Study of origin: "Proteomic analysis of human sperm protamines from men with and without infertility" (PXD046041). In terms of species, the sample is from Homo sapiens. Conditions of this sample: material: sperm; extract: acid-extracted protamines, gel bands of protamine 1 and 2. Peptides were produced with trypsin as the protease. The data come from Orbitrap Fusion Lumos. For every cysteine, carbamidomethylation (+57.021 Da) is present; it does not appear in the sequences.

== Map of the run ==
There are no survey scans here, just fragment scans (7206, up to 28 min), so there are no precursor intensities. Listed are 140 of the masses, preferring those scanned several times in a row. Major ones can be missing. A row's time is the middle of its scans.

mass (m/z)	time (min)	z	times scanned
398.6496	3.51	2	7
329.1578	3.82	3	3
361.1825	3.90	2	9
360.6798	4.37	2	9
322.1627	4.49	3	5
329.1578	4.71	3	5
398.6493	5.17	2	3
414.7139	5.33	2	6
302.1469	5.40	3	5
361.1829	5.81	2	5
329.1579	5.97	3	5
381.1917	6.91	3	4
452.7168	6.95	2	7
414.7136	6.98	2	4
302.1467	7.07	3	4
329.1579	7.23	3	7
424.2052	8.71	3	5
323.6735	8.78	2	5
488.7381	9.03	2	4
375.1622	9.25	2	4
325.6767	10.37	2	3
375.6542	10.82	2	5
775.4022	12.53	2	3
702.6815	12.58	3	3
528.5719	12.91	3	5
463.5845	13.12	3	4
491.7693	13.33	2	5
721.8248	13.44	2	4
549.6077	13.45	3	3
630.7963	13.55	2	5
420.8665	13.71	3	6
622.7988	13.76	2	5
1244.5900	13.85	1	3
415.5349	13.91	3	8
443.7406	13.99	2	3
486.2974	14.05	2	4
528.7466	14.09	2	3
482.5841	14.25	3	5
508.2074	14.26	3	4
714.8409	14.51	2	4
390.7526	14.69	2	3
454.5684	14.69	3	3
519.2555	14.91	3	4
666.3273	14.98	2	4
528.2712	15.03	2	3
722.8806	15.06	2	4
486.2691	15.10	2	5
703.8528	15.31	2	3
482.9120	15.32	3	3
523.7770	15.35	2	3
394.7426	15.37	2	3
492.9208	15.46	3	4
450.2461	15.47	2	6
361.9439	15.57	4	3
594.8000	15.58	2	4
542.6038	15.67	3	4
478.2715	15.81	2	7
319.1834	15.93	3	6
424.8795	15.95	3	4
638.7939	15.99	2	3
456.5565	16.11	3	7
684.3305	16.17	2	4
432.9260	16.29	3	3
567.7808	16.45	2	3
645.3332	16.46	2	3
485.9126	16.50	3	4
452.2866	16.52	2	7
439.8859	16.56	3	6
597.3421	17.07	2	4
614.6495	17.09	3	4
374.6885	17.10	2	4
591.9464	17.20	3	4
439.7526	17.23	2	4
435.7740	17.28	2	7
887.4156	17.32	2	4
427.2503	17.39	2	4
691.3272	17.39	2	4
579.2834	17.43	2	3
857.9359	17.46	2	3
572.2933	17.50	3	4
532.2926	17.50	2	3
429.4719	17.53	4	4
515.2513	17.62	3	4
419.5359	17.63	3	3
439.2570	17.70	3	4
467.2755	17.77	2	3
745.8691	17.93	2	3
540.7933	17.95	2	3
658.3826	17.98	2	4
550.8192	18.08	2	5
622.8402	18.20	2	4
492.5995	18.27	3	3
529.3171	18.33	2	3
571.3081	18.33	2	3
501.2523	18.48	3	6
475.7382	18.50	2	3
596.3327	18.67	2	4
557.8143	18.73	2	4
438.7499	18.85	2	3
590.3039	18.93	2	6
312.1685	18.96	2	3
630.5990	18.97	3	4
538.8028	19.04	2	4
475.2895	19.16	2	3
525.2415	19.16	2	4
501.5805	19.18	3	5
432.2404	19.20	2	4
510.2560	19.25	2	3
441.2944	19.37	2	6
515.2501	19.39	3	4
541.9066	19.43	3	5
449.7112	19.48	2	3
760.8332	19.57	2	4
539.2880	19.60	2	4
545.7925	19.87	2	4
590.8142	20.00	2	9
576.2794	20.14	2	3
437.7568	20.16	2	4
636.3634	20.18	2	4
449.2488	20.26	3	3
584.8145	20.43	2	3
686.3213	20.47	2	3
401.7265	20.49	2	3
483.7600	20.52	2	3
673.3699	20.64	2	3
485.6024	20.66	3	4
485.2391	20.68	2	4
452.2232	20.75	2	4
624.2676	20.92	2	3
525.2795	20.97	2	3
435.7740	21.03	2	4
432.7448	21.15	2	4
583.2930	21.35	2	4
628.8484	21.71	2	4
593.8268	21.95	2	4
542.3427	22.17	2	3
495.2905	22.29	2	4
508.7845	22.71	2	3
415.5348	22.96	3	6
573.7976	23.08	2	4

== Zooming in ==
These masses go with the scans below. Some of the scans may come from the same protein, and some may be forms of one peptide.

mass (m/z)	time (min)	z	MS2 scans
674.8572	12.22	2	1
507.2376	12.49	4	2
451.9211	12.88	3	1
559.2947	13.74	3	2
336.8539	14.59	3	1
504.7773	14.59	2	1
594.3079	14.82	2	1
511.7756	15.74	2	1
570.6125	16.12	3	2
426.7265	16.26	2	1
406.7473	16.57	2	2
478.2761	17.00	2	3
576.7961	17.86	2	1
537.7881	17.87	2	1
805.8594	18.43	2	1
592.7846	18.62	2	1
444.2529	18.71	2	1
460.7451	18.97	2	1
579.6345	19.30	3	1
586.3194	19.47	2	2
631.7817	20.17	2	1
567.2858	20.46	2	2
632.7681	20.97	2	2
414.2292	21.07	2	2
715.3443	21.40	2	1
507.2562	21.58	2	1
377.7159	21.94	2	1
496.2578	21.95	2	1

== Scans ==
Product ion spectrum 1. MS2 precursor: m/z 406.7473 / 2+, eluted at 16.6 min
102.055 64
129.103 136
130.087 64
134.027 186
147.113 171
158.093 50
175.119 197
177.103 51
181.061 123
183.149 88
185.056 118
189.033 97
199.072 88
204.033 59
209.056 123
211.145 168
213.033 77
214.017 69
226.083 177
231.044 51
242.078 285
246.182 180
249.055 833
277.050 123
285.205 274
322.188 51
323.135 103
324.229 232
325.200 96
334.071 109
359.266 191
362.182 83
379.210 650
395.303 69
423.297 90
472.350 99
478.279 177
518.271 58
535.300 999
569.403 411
Leading candidate: ENPLLVK (near certain)
What each peak is: 147.113 [y1] | 246.182 [y2] | 359.266 [y3] | 472.350 [y4] | 569.403 [y5] | 285.205 [y5++] | 129.103 [y1-H2O] | 130.087 [y1-NH3] | 226.083 [b2-H2O] | 323.135 [b3-H2O] | 102.055 [a1] | 324.229 [int(PLL)] | 423.297 [int(PLLV)]

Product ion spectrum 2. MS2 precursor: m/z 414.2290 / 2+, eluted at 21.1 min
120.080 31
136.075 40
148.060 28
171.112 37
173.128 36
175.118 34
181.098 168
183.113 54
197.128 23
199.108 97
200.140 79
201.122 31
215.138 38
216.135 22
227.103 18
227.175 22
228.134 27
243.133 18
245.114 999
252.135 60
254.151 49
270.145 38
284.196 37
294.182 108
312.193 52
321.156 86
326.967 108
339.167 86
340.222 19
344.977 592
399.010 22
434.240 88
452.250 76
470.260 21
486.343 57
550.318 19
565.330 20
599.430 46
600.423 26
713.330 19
Leading candidate: LSAPTIPE (near certain)
What each peak is: 148.060 [y1] | 245.114 [y2] | 201.122 [b2] | 470.260 [b5] | 227.103 [y2-H2O] | 183.113 [b2-H2O] | 254.151 [b3-H2O] | 452.250 [b5-H2O] | 565.330 [b6-H2O] | 173.128 [a2] | 252.135 [int(APT-H2O)] | 270.145 [int(APT)] | 294.182 [int(PTI-H2O)] | 312.193 [int(PTI)]

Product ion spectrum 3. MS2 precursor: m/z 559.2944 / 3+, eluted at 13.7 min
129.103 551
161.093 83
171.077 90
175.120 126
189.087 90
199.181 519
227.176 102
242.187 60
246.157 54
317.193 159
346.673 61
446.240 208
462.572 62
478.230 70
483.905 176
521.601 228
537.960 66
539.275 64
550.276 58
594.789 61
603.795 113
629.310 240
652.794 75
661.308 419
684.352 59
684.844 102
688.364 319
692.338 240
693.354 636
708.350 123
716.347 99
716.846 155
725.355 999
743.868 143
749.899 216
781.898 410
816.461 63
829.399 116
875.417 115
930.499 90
Leading candidate: ILKDEM[Oxidation]NKEIEAAR (near certain)
What each peak is: 175.120 [y1] | 246.157 [y2] | 317.193 [y3] | 446.240 [y4] | 688.364 [y6] | 816.461 [y7] | 930.499 [y8] | 539.275 [y9++] | 603.795 [y10++] | 661.308 [y11++] | 725.355 [y12++] | 483.905 [y12+++] | 781.898 [y13++] | 521.601 [y13+++] | 227.176 [b2] | 594.789 [y10-H2O++] | 629.310 [y11-CH4SO++] | 652.794 [y11-NH3++] | 693.354 [y12-CH4SO++] | 716.347 [y12-H2O++] | 716.846 [y12-NH3++] | 749.899 [y13-CH4SO++] | 550.276 [b9-H2O++] | 199.181 [a2] | 537.960 [parent-CH4SO+++] | 242.187 [int(LK)]

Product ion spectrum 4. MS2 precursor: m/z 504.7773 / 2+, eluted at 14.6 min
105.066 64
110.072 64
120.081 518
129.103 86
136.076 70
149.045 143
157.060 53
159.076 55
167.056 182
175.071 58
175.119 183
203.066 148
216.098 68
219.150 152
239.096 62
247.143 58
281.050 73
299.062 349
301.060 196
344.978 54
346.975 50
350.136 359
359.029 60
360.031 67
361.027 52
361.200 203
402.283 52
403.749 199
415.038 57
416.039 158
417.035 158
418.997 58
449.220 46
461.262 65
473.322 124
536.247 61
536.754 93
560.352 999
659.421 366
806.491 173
Leading candidate: SDFVSAVKR (near certain)
What each peak is: 175.119 [y1] | 402.283 [y3] | 473.322 [y4] | 560.352 [y5] | 659.421 [y6] | 806.491 [y7] | 403.749 [y7++] | 461.262 [y8++] | 203.066 [b2] | 350.136 [b3] | 175.071 [a2] | 159.076 [int(SA)] | 219.150 [int(FV-CO)] | 247.143 [int(FV)] | 120.081 [Imm-F]

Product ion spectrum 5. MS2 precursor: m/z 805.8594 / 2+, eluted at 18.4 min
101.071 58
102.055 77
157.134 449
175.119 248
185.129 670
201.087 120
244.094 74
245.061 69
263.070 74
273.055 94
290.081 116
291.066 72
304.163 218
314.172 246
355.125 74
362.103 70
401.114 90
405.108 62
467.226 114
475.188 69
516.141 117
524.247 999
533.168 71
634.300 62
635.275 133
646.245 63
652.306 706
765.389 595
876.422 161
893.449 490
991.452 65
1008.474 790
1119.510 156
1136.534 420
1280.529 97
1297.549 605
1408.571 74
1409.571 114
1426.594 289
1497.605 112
Leading candidate: LAECQ[Deamidated]DQLQGYER (near certain)
What each peak is: 175.119 [y1] | 304.163 [y2] | 467.226 [y3] | 524.247 [y4] | 652.306 [y5] | 765.389 [y6] | 893.449 [y7] | 1008.474 [y8] | 1297.549 [y10] | 1426.594 [y11] | 185.129 [b2] | 314.172 [b3] | 634.300 [y5-H2O] | 635.275 [y5-NH3] | 876.422 [y7-NH3] | 991.452 [y8-NH3] | 1119.510 [y9-H2O] | 1280.529 [y10-NH3] | 1408.571 [y11-H2O] | 1409.571 [y11-NH3] | 157.134 [a2] | 201.087 [int(AE)] | 244.094 [int(DQ)] | 290.081 [int(EC)] | 405.108 [int(CQ[Deamidated]D)] | 533.168 [int(CQ[Deamidated]DQ)] | 101.071 [Imm-Q] | 102.055 [Imm-E]

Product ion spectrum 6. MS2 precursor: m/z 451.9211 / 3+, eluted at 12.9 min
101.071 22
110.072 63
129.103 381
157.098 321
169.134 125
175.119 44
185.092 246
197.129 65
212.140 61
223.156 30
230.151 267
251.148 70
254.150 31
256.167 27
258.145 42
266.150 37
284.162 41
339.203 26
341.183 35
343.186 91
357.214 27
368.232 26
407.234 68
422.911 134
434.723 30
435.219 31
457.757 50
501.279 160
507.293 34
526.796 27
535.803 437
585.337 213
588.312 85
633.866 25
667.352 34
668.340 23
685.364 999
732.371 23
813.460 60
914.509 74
Leading candidate: SPVGVTKPSPQTR (near certain)
What each peak is: 175.119 [y1] | 501.279 [y4] | 588.312 [y5] | 685.364 [y6] | 343.186 [y6++] | 813.460 [y7] | 407.234 [y7++] | 914.509 [y8] | 457.757 [y8++] | 507.293 [y9++] | 535.803 [y10++] | 585.337 [y11++] | 633.866 [y12++] | 422.911 [y12+++] | 185.092 [b2] | 284.162 [b3] | 341.183 [b4] | 667.352 [y6-H2O] | 668.340 [y6-NH3] | 526.796 [y10-H2O++] | 266.150 [b3-H2O] | 157.098 [a2] | 256.167 [a3] | 169.134 [int(PV-CO)] | 197.129 [int(PV)] | 212.140 [int(TK-H2O)] | 230.151 [int(TK)] | 254.150 [int(PVG)] | 258.145 [int(GVT)] | 357.214 [int(VGVT)] | 101.071 [Imm-Q]

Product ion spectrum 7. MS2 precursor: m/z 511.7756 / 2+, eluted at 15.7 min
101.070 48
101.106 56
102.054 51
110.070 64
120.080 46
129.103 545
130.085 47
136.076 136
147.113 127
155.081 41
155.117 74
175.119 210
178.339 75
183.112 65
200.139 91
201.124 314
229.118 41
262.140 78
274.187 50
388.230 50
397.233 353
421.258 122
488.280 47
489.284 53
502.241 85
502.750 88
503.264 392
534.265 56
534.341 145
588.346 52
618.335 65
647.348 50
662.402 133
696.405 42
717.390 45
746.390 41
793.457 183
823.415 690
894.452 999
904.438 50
Leading candidate: KACQ[Deamidated]IFVR (near certain)
What each peak is: 175.119 [y1] | 274.187 [y2] | 421.258 [y3] | 534.341 [y4] | 823.415 [y6] | 894.452 [y7] | 200.139 [b2] | 183.112 [b2-NH3] | 101.106 [a1] | 503.264 [parent-NH3++] | 120.080 [Imm-F]

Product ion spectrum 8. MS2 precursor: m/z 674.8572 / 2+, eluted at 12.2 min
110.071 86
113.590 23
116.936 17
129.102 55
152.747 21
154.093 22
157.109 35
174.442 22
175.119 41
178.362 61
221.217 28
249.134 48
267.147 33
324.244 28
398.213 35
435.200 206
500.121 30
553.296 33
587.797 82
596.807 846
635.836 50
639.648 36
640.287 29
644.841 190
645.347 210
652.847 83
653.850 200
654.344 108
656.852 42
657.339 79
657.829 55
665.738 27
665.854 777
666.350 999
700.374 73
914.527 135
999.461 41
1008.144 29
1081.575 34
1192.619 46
Leading candidate: RYDQAVTRPSR (likely)
What each peak is: 175.119 [y1] | 914.527 [y8] | 1192.619 [y10] | 596.807 [y10++] | 435.200 [b3] | 587.797 [b10++] | 157.109 [y1-H2O] | 665.854 [parent-H2O++] | 666.350 [parent-NH3++]

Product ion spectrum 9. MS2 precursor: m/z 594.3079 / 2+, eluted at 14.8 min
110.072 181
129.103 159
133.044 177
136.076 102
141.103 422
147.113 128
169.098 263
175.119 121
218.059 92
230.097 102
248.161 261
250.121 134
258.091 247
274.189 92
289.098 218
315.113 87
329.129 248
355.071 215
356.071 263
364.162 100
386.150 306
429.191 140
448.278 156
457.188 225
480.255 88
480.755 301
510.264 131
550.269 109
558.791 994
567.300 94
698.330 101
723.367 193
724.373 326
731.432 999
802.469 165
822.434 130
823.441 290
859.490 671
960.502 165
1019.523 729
Leading candidate: APCGAPSVTVTK (near certain)
What each peak is: 147.113 [y1] | 248.161 [y2] | 448.278 [y4] | 731.432 [y7] | 802.469 [y8] | 859.490 [y9] | 1019.523 [y10] | 510.264 [y10++] | 558.791 [y11++] | 169.098 [b2] | 329.129 [b3] | 386.150 [b4] | 457.188 [b5] | 129.103 [y1-H2O] | 141.103 [a2] | 429.191 [a5] | 218.059 [int(CG)] | 230.097 [int(PC-CO)] | 258.091 [int(PC)] | 289.098 [int(CGA)] | 315.113 [int(PCG)] | 133.044 [Imm-C(cam)]

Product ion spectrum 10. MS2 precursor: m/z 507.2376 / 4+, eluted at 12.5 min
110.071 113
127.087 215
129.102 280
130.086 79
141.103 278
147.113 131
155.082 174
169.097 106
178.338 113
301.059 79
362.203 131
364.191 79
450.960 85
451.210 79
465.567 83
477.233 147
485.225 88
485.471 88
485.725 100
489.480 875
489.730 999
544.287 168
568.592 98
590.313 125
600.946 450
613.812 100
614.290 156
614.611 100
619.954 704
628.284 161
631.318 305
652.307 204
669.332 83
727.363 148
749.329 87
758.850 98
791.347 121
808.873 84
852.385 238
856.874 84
Leading candidate: APGPSTCQKEN[Deamidated]QHLDSQK (long shot); alternatively APGPSTCQ[Deamidated]KENQHLDSQK (long shot); alternatively APGPSTCQKENQ[Deamidated]HLDSQK (long shot)
The fragments leave the site open.
What each peak is, assuming the first: 147.113 [y1] | 362.203 [y3] | 477.233 [y4] | 590.313 [y5] | 727.363 [y6] | 364.191 [y6++] | 485.725 [y8++] | 614.290 [y10++] | 808.873 [y13++] | 852.385 [y14++] | 568.592 [y14+++] | 600.946 [y15+++] | 450.960 [y15++++] | 619.954 [y16+++] | 652.307 [y17+++] | 489.480 [y17++++] | 169.097 [b2] | 129.102 [y1-H2O] | 130.086 [y1-NH3] | 669.332 [y11-H2O++] | 749.329 [y12-H2O++] | 141.103 [a2] | 127.087 [int(PG-CO)] | 155.082 [int(PG)] | 110.071 [Imm-H] | 451.210 [y15++++ M+1] | 489.730 [y17++++ M+1]

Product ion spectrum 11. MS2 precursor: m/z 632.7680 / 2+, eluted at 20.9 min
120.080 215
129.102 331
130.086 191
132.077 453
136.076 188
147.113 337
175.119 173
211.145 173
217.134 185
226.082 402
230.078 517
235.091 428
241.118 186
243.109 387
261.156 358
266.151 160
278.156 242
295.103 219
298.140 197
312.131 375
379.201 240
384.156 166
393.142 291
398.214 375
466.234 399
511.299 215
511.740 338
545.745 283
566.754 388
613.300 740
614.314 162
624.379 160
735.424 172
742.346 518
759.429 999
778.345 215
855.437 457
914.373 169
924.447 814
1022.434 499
Leading candidate: NQS[Phospho]LEFSTMK (near certain)
What each peak is: 147.113 [y1] | 278.156 [y2] | 379.201 [y3] | 466.234 [y4] | 613.300 [y5] | 742.346 [y6] | 855.437 [y7] | 1022.434 [y8] | 243.109 [b2] | 129.102 [y1-H2O] | 130.086 [y1-NH3] | 924.447 [y8-H3PO4] | 226.082 [b2-NH3] | 312.131 [b3-H3PO4] | 120.080 [Imm-F]

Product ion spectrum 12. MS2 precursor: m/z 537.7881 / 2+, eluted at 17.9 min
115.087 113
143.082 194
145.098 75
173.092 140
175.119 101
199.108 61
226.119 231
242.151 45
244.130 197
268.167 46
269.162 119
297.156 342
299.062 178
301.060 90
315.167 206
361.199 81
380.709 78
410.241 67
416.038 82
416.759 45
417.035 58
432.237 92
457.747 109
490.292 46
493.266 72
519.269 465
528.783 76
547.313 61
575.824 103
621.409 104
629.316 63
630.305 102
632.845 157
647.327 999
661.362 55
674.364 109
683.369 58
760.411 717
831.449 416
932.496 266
Leading candidate: AATAIQSAWR (near certain)
What each peak is: 175.119 [y1] | 361.199 [y2] | 432.237 [y3] | 519.269 [y4] | 647.327 [y5] | 760.411 [y6] | 380.709 [y6++] | 831.449 [y7] | 932.496 [y8] | 143.082 [b2] | 244.130 [b3] | 315.167 [b4] | 629.316 [y5-H2O] | 630.305 [y5-NH3] | 457.747 [y8-H2O++] | 493.266 [y9-H2O++] | 226.119 [b3-H2O] | 297.156 [b4-H2O] | 410.241 [b5-H2O] | 115.087 [a2] | 528.783 [parent-H2O++] | 145.098 [int(AT-CO)] | 173.092 [int(AT)] | 242.151 [int(IQ)]

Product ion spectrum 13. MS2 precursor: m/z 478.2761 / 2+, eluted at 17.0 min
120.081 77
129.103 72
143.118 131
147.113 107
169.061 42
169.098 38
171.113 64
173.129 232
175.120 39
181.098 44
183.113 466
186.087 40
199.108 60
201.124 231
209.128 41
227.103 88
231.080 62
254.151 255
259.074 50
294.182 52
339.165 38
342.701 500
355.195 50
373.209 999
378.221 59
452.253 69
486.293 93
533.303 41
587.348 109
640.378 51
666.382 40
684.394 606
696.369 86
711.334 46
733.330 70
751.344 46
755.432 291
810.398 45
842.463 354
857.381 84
Leading candidate: LSAPTIPEK (near certain)
What each peak is: 147.113 [y1] | 373.209 [y3] | 486.293 [y4] | 684.394 [y6] | 342.701 [y6++] | 755.432 [y7] | 378.221 [y7++] | 842.463 [y8] | 201.124 [b2] | 129.103 [y1-H2O] | 355.195 [y3-H2O] | 666.382 [y6-H2O] | 183.113 [b2-H2O] | 254.151 [b3-H2O] | 452.253 [b5-H2O] | 173.129 [a2] | 169.098 [int(AP)] | 171.113 [int(PT-CO)] | 181.098 [int(PT-H2O)] | 199.108 [int(PT)] | 227.103 [int(PE)]

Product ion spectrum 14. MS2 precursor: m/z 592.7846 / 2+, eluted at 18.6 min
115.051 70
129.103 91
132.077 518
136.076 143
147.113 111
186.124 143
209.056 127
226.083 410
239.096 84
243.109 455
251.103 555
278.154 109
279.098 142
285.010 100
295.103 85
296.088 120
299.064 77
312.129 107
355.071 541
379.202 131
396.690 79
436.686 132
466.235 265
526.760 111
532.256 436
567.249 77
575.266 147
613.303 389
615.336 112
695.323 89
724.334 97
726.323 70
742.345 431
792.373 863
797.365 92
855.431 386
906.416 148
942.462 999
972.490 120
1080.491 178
Compared with scan 11, the neutral mass is about 79.97 Da lighter. The peaks in common include that scan's b2, y1, y2, y3, y4, y5, y6 and y7. Shifted by that mass: scan 11's y8 to 942.462.
Leading candidate: NQSLEFSTMK (near certain)
What each peak is: 147.113 [y1] | 278.154 [y2] | 379.202 [y3] | 466.235 [y4] | 613.303 [y5] | 742.345 [y6] | 855.431 [y7] | 942.462 [y8] | 243.109 [b2] | 129.103 [y1-H2O] | 724.334 [y6-H2O] | 526.760 [y9-H2O++] | 226.083 [b2-NH3] | 312.129 [b3-H2O]

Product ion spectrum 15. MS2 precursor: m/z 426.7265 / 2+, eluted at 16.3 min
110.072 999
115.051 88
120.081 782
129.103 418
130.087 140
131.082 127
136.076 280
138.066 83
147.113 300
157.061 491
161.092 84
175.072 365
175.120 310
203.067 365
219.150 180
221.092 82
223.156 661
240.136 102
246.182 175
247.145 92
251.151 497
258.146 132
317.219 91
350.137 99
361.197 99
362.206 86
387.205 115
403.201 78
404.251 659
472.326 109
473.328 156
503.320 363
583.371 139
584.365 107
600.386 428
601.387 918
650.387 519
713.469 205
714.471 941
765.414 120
Against scan 4, the neutral mass is about 156.10 Da lighter. The peaks in common include scan 4's b2 and b3. Shifted by that mass: scan 4's y3 to 246.182 (y2 here), y4 to 317.219 (y3 here), y5 to 404.251 (y4 here), y6 to 503.320 (y5 here), y7 to 650.387 (y6 here).
Leading candidate: SDFVSAVK (near certain)
What each peak is: 147.113 [y1] | 246.182 [y2] | 317.219 [y3] | 404.251 [y4] | 503.320 [y5] | 650.387 [y6] | 765.414 [y7] | 203.067 [b2] | 350.137 [b3] | 129.103 [y1-H2O] | 130.087 [y1-NH3] | 175.072 [a2] | 240.136 [int(VSA-H2O)] | 258.146 [int(VSA)] | 120.081 [Imm-F]

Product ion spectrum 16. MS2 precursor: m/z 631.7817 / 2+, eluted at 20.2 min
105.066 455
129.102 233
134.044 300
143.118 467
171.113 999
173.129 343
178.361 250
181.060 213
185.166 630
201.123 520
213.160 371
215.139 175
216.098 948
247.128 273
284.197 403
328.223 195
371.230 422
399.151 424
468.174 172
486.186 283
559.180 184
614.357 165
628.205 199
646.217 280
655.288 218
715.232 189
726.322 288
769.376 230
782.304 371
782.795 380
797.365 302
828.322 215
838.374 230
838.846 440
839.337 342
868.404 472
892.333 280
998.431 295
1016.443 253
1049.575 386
Leading candidate: AVISPDGECSID (near certain)
What each peak is: 134.044 [y1] | 247.128 [y2] | 892.333 [y8] | 171.113 [b2] | 284.197 [b3] | 371.230 [b4] | 769.376 [b8] | 1016.443 [b10] | 998.431 [b10-H2O] | 143.118 [a2] | 399.151 [int(PDGE)] | 559.180 [int(PDGEC)] | 646.217 [int(PDGECS)]

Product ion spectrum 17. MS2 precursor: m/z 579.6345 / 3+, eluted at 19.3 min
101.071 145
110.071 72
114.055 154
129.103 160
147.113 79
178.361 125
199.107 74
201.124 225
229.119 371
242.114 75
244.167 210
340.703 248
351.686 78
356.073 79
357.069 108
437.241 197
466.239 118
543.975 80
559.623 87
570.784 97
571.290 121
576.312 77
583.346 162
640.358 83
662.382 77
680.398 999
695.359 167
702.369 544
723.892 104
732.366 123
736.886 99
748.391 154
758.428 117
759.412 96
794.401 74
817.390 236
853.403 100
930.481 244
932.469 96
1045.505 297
Leading candidate: [Acetyl]-AQTDKPTCIPPELPK (near certain)
What each peak is: 147.113 [y1] | 244.167 [y2] | 583.346 [y5] | 680.398 [y6] | 340.703 [y6++] | 576.312 [y10++] | 640.358 [y11++] | 748.391 [y13++] | 114.055 [b1] | 242.114 [b2] | 129.103 [y1-H2O] | 662.382 [y6-H2O] | 437.241 [int(IPPE)] | 101.071 [Imm-Q]

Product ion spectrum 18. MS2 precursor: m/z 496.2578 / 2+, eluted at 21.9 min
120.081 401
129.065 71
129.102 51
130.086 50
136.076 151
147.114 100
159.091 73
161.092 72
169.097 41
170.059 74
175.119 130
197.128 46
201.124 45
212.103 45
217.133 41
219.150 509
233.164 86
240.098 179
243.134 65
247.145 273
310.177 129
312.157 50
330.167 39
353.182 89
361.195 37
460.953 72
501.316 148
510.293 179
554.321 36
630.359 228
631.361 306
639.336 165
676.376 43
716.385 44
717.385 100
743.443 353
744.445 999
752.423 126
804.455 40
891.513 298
Leading candidate: [Gln->pyro-Glu]-QQLESLYK (near certain)
What each peak is: 147.114 [y1] | 310.177 [y2] | 510.293 [y4] | 639.336 [y5] | 752.423 [y6] | 240.098 [b2] | 353.182 [b3] | 129.102 [y1-H2O] | 130.086 [y1-NH3] | 212.103 [a2] | 312.157 [int(LES-H2O)] | 330.167 [int(LES)] | 136.076 [Imm-Y]

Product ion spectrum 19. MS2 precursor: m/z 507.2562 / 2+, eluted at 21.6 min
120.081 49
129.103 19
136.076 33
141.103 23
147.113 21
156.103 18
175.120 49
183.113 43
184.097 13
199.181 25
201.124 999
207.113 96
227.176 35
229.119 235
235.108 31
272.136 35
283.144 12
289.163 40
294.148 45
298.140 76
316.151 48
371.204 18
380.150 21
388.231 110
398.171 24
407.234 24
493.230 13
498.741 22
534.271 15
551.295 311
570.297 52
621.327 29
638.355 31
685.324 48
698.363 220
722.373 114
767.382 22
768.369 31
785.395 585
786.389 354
Leading candidate: DLSFYVNR (near certain)
What each peak is: 175.120 [y1] | 289.163 [y2] | 388.231 [y3] | 551.295 [y4] | 698.363 [y5] | 785.395 [y6] | 229.119 [b2] | 316.151 [b3] | 272.136 [y2-NH3] | 371.204 [y3-NH3] | 534.271 [y4-NH3] | 767.382 [y6-H2O] | 768.369 [y6-NH3] | 298.140 [b3-H2O] | 201.124 [a2] | 498.741 [parent-NH3++] | 207.113 [int(SF-CO)] | 235.108 [int(SF)] | 398.171 [int(SFY)] | 120.081 [Imm-F] | 136.076 [Imm-Y]

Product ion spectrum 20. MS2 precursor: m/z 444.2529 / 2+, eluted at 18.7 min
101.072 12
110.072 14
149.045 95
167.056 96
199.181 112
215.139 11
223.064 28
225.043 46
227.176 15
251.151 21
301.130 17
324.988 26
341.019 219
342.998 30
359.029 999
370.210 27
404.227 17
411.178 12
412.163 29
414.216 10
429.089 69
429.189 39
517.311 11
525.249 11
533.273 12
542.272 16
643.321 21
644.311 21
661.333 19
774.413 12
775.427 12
Leading candidate: LIQYHLT (very likely)
What each peak is: 370.210 [y3] | 533.273 [y4] | 661.333 [y5] | 774.413 [y6] | 227.176 [b2] | 215.139 [y2-H2O] | 643.321 [y5-H2O] | 644.311 [y5-NH3] | 199.181 [a2] | 101.072 [Imm-Q] | 110.072 [Imm-H]

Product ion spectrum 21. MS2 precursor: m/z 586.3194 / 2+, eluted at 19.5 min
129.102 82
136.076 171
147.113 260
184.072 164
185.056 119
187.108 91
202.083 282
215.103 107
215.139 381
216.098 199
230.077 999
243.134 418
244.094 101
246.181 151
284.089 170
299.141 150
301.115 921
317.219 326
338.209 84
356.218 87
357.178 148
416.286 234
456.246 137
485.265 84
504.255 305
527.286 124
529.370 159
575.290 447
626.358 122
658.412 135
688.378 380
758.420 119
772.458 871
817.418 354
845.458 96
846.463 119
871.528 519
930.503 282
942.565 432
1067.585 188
Leading candidate: NDAVNEIVAVK (near certain)
What each peak is: 147.113 [y1] | 246.181 [y2] | 317.219 [y3] | 416.286 [y4] | 529.370 [y5] | 658.412 [y6] | 772.458 [y7] | 871.528 [y8] | 942.565 [y9] | 230.077 [b2] | 301.115 [b3] | 129.102 [y1-H2O] | 284.089 [b3-NH3] | 202.083 [a2] | 215.139 [int(EI-CO)] | 216.098 [int(NE-CO)] | 243.134 [int(EI)] | 244.094 [int(NE)] | 357.178 [int(NEI)] | 456.246 [int(VNEI)]

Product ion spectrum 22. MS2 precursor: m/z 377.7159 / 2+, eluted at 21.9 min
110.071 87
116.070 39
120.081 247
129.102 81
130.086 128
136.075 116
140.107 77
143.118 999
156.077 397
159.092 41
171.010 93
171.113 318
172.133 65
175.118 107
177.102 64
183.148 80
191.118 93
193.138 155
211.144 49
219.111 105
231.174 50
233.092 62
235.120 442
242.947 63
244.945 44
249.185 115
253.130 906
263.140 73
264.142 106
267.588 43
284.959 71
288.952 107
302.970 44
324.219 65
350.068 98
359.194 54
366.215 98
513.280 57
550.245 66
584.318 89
Leading candidate: GLAFLPH (near certain)
What each peak is: 156.077 [y1] | 253.130 [y2] | 366.215 [y3] | 513.280 [y4] | 584.318 [y5] | 171.113 [b2] | 235.120 [y2-H2O] | 143.118 [a2] | 183.148 [int(LP-CO)] | 191.118 [int(AF-CO)] | 211.144 [int(LP)] | 219.111 [int(AF)] | 110.071 [Imm-H] | 120.081 [Imm-F]

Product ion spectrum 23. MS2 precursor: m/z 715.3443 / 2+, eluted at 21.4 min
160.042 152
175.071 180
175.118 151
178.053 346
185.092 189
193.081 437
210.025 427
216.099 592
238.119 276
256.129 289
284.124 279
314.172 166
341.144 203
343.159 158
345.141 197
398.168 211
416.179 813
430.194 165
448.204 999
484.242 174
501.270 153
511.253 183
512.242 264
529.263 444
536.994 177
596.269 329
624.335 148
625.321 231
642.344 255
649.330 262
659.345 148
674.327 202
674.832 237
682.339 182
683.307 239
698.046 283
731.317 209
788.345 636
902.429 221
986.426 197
Leading candidate: NTEALLGPADPSASS (near certain)
What each peak is: 193.081 [y2] | 448.204 [y5] | 731.317 [y8] | 788.345 [y9] | 216.099 [b2] | 345.141 [b3] | 416.179 [b4] | 529.263 [b5] | 642.344 [b6] | 175.071 [y2-H2O] | 430.194 [y5-H2O] | 398.168 [b4-H2O] | 511.253 [b5-H2O] | 512.242 [b5-NH3] | 624.335 [b6-H2O] | 625.321 [b6-NH3] | 682.339 [b7-NH3] | 501.270 [a5] | 185.092 [int(PS)] | 238.119 [int(PSA-H2O)] | 256.129 [int(PSA)] | 284.124 [int(PAD)] | 314.172 [int(EAL)] | 341.144 [int(GPAD)] | 343.159 [int(PSAS)]

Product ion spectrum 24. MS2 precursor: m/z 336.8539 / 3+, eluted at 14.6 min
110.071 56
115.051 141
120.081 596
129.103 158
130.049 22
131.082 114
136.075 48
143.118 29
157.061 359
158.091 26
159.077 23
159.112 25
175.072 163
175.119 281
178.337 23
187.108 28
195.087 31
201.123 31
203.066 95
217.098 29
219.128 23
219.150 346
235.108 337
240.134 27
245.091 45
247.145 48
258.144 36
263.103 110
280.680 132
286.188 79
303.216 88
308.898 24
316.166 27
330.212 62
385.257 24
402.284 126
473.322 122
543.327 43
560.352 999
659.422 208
Same neutral mass as scan 4, at another charge and at about the same time. Shared peaks include scan 4's b2, y1, y3, y4, y5 and y6.
Leading candidate: SDFVSAVKR (near certain)
What each peak is: 175.119 [y1] | 303.216 [y2] | 402.284 [y3] | 473.322 [y4] | 560.352 [y5] | 280.680 [y5++] | 659.422 [y6] | 330.212 [y6++] | 203.066 [b2] | 158.091 [y1-NH3] | 286.188 [y2-NH3] | 385.257 [y3-NH3] | 543.327 [y5-NH3] | 175.072 [a2] | 131.082 [int(SA-CO)] | 159.077 [int(SA)] | 159.112 [int(VS-CO)] | 187.108 [int(VS)] | 219.150 [int(FV-CO)] | 235.108 [int(DF-CO)] | 240.134 [int(VSA-H2O)] | 247.145 [int(FV)] | 258.144 [int(VSA)] | 263.103 [int(DF)] | 120.081 [Imm-F]

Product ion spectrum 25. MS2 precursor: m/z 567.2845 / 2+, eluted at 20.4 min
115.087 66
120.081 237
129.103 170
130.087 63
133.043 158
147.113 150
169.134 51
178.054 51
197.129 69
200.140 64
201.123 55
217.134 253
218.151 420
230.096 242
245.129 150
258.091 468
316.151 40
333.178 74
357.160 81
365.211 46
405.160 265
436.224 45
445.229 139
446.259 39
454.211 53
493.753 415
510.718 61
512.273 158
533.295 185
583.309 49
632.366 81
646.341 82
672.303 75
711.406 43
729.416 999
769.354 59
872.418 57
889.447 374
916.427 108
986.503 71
Leading candidate: FPCPVSLDAK (near certain)
What each peak is: 147.113 [y1] | 218.151 [y2] | 333.178 [y3] | 446.259 [y4] | 533.295 [y5] | 632.366 [y6] | 729.416 [y7] | 365.211 [y7++] | 889.447 [y8] | 445.229 [y8++] | 986.503 [y9] | 493.753 [y9++] | 245.129 [b2] | 405.160 [b3] | 916.427 [b8] | 129.103 [y1-H2O] | 130.087 [y1-NH3] | 200.140 [y2-H2O] | 201.123 [y2-NH3] | 316.151 [y3-NH3] | 711.406 [y7-H2O] | 872.418 [y8-NH3] | 436.224 [y8-H2O++] | 217.134 [a2] | 169.134 [int(PV-CO)] | 197.129 [int(PV)] | 230.096 [int(PC-CO)] | 258.091 [int(PC)] | 357.160 [int(CPV)] | 454.211 [int(PCPV)] | 512.273 [int(PVSLD)] | 583.309 [int(PVSLDA)] | 120.081 [Imm-F] | 133.043 [Imm-C(cam)]

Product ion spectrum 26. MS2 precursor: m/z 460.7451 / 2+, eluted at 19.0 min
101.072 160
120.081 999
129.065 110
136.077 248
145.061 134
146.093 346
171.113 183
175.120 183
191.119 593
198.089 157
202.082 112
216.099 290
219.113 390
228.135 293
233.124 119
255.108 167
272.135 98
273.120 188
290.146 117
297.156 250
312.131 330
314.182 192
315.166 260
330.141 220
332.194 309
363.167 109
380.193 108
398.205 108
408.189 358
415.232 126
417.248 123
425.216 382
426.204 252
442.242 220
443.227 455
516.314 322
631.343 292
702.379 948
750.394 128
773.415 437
Leading candidate: FAADVLER (near certain)
What each peak is: 175.120 [y1] | 417.248 [y3] | 516.314 [y4] | 631.343 [y5] | 702.379 [y6] | 773.415 [y7] | 219.113 [b2] | 290.146 [b3] | 272.135 [b3-H2O] | 191.119 [a2] | 120.081 [Imm-F]

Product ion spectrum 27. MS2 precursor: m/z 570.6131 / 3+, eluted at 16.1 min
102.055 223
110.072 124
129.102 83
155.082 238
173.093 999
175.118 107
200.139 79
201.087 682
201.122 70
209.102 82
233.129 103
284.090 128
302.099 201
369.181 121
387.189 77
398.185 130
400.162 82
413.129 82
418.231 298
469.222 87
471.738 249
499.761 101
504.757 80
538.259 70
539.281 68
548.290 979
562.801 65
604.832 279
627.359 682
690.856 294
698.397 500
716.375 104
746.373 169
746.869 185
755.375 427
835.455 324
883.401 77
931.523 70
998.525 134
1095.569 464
Leading candidate: AEEGDIPYHAPQQVR (near certain)
What each peak is: 175.118 [y1] | 627.359 [y5] | 698.397 [y6] | 835.455 [y7] | 418.231 [y7++] | 998.525 [y8] | 499.761 [y8++] | 1095.569 [y9] | 548.290 [y9++] | 604.832 [y10++] | 690.856 [y12++] | 755.375 [y13++] | 201.087 [b2] | 746.373 [y13-H2O++] | 746.869 [y13-NH3++] | 173.093 [a2] | 209.102 [int(HA)] | 284.090 [int(EGD-H2O)] | 302.099 [int(EGD)] | 398.185 [int(PYH)] | 469.222 [int(PYHA)] | 102.055 [Imm-E] | 110.072 [Imm-H]

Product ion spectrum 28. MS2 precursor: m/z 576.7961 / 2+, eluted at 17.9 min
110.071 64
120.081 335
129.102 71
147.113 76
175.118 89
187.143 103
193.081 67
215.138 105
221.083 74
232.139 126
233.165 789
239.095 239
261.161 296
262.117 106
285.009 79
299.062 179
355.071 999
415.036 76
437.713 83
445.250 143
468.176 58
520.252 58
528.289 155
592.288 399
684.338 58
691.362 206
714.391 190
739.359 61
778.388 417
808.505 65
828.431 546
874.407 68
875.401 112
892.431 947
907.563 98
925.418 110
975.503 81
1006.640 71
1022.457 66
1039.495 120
Leading candidate: LFNSVM[Oxidation]NVGR (near certain)
What each peak is: 175.118 [y1] | 232.139 [y2] | 445.250 [y4] | 592.288 [y5] | 691.362 [y6] | 778.388 [y7] | 892.431 [y8] | 1039.495 [y9] | 520.252 [y9++] | 261.161 [b2] | 528.289 [y5-CH4SO] | 714.391 [y7-CH4SO] | 828.431 [y8-CH4SO] | 874.407 [y8-H2O] | 875.401 [y8-NH3] | 437.713 [y8-H2O++] | 975.503 [y9-CH4SO] | 1022.457 [y9-NH3] | 233.165 [a2] | 262.117 [int(FN)] | 120.081 [Imm-F]

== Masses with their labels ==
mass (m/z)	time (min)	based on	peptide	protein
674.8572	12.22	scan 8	RYDQAVTRPSR (uncertain)	IQCN, if the peptide is right
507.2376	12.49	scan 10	APGPSTCQKEN[Deamidated]QHLDSQK (site uncertain)	AKAP4
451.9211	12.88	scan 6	SPVGVTKPSPQTR	IQCN
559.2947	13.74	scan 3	ILKDEM[Oxidation]NKEIEAAR	ODF2
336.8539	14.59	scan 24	SDFVSAVKR	AKAP4
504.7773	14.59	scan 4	SDFVSAVKR	AKAP4
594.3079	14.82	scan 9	APCGAPSVTVTK	ODF2
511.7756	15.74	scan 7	KACQ[Deamidated]IFVR	HNRNPM
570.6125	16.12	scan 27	AEEGDIPYHAPQQVR	IQCN
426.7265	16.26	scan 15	SDFVSAVK	AKAP4
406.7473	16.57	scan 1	ENPLLVK	SPATA32
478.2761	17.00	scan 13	LSAPTIPEK	SPATA32
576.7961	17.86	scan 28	LFNSVM[Oxidation]NVGR	ROPN1 (or a close relative)
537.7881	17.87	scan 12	AATAIQSAWR	IQCN
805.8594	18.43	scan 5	LAECQ[Deamidated]DQLQGYER	ODF2
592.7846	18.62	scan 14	NQSLEFSTMK	AKAP4
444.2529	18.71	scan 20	LIQYHLT	AKAP4
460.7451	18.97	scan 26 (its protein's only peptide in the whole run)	FAADVLER	ZC2HC1B (rests on one peptide)
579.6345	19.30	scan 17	[Acetyl]-AQTDKPTCIPPELPK	ROPN1 (or a close relative)
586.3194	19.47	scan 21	NDAVNEIVAVK	PATE1
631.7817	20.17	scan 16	AVISPDGECSID	AKAP4
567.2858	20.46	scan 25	FPCPVSLDAK	IQCN
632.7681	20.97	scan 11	NQS[Phospho]LEFSTMK	AKAP4
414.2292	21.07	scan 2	LSAPTIPE	SPATA32
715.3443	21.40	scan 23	NTEALLGPADPSASS	IQCN
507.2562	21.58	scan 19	DLSFYVNR	AKAP4
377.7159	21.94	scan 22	GLAFLPH	IQCN
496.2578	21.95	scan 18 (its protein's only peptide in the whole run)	[Gln->pyro-Glu]-QQLESLYK	C19orf18 (rests on one peptide)

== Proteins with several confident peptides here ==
- Scans 1, 2 and 13: 3 peptides of Spermatogenesis-associated protein 32 (SPATA32, Q96LK8). These scans cover residues 365-371 and 376-384 of its 384 residues.
- Scans 3, 5 and 9: 3 peptides of Outer dense fiber protein 2 (ODF2, Q5BJF6). These scans cover residues 31-42, 573-586 and 610-622 of its 829 residues.
- Scans 4, 10, 11, 14, 15, 16, 19, 20 and 24: 7 peptides of A-kinase anchor protein 4 (AKAP4, Q5JQC9). These scans cover residues 204-223, 401-409, 462-471, 551-557 and 606-623 of its 854 residues.
- Scans 6, 12, 22, 23, 25 and 27: 6 peptides of IQ domain-containing protein N (IQCN, Q9H0B3). These scans cover residues 158-172, 234-240, 247-256, 484-496, 1116-1125 and 1158-1172 of its 1180 residues. Scan 8 may belong here too.
- Scans 17 and 28: 2 peptides of Ropporin-1A (ROPN1, Q9HAT0). These scans cover residues 2-16 and 103-112 of its 212 residues. Each could also come from a close relative.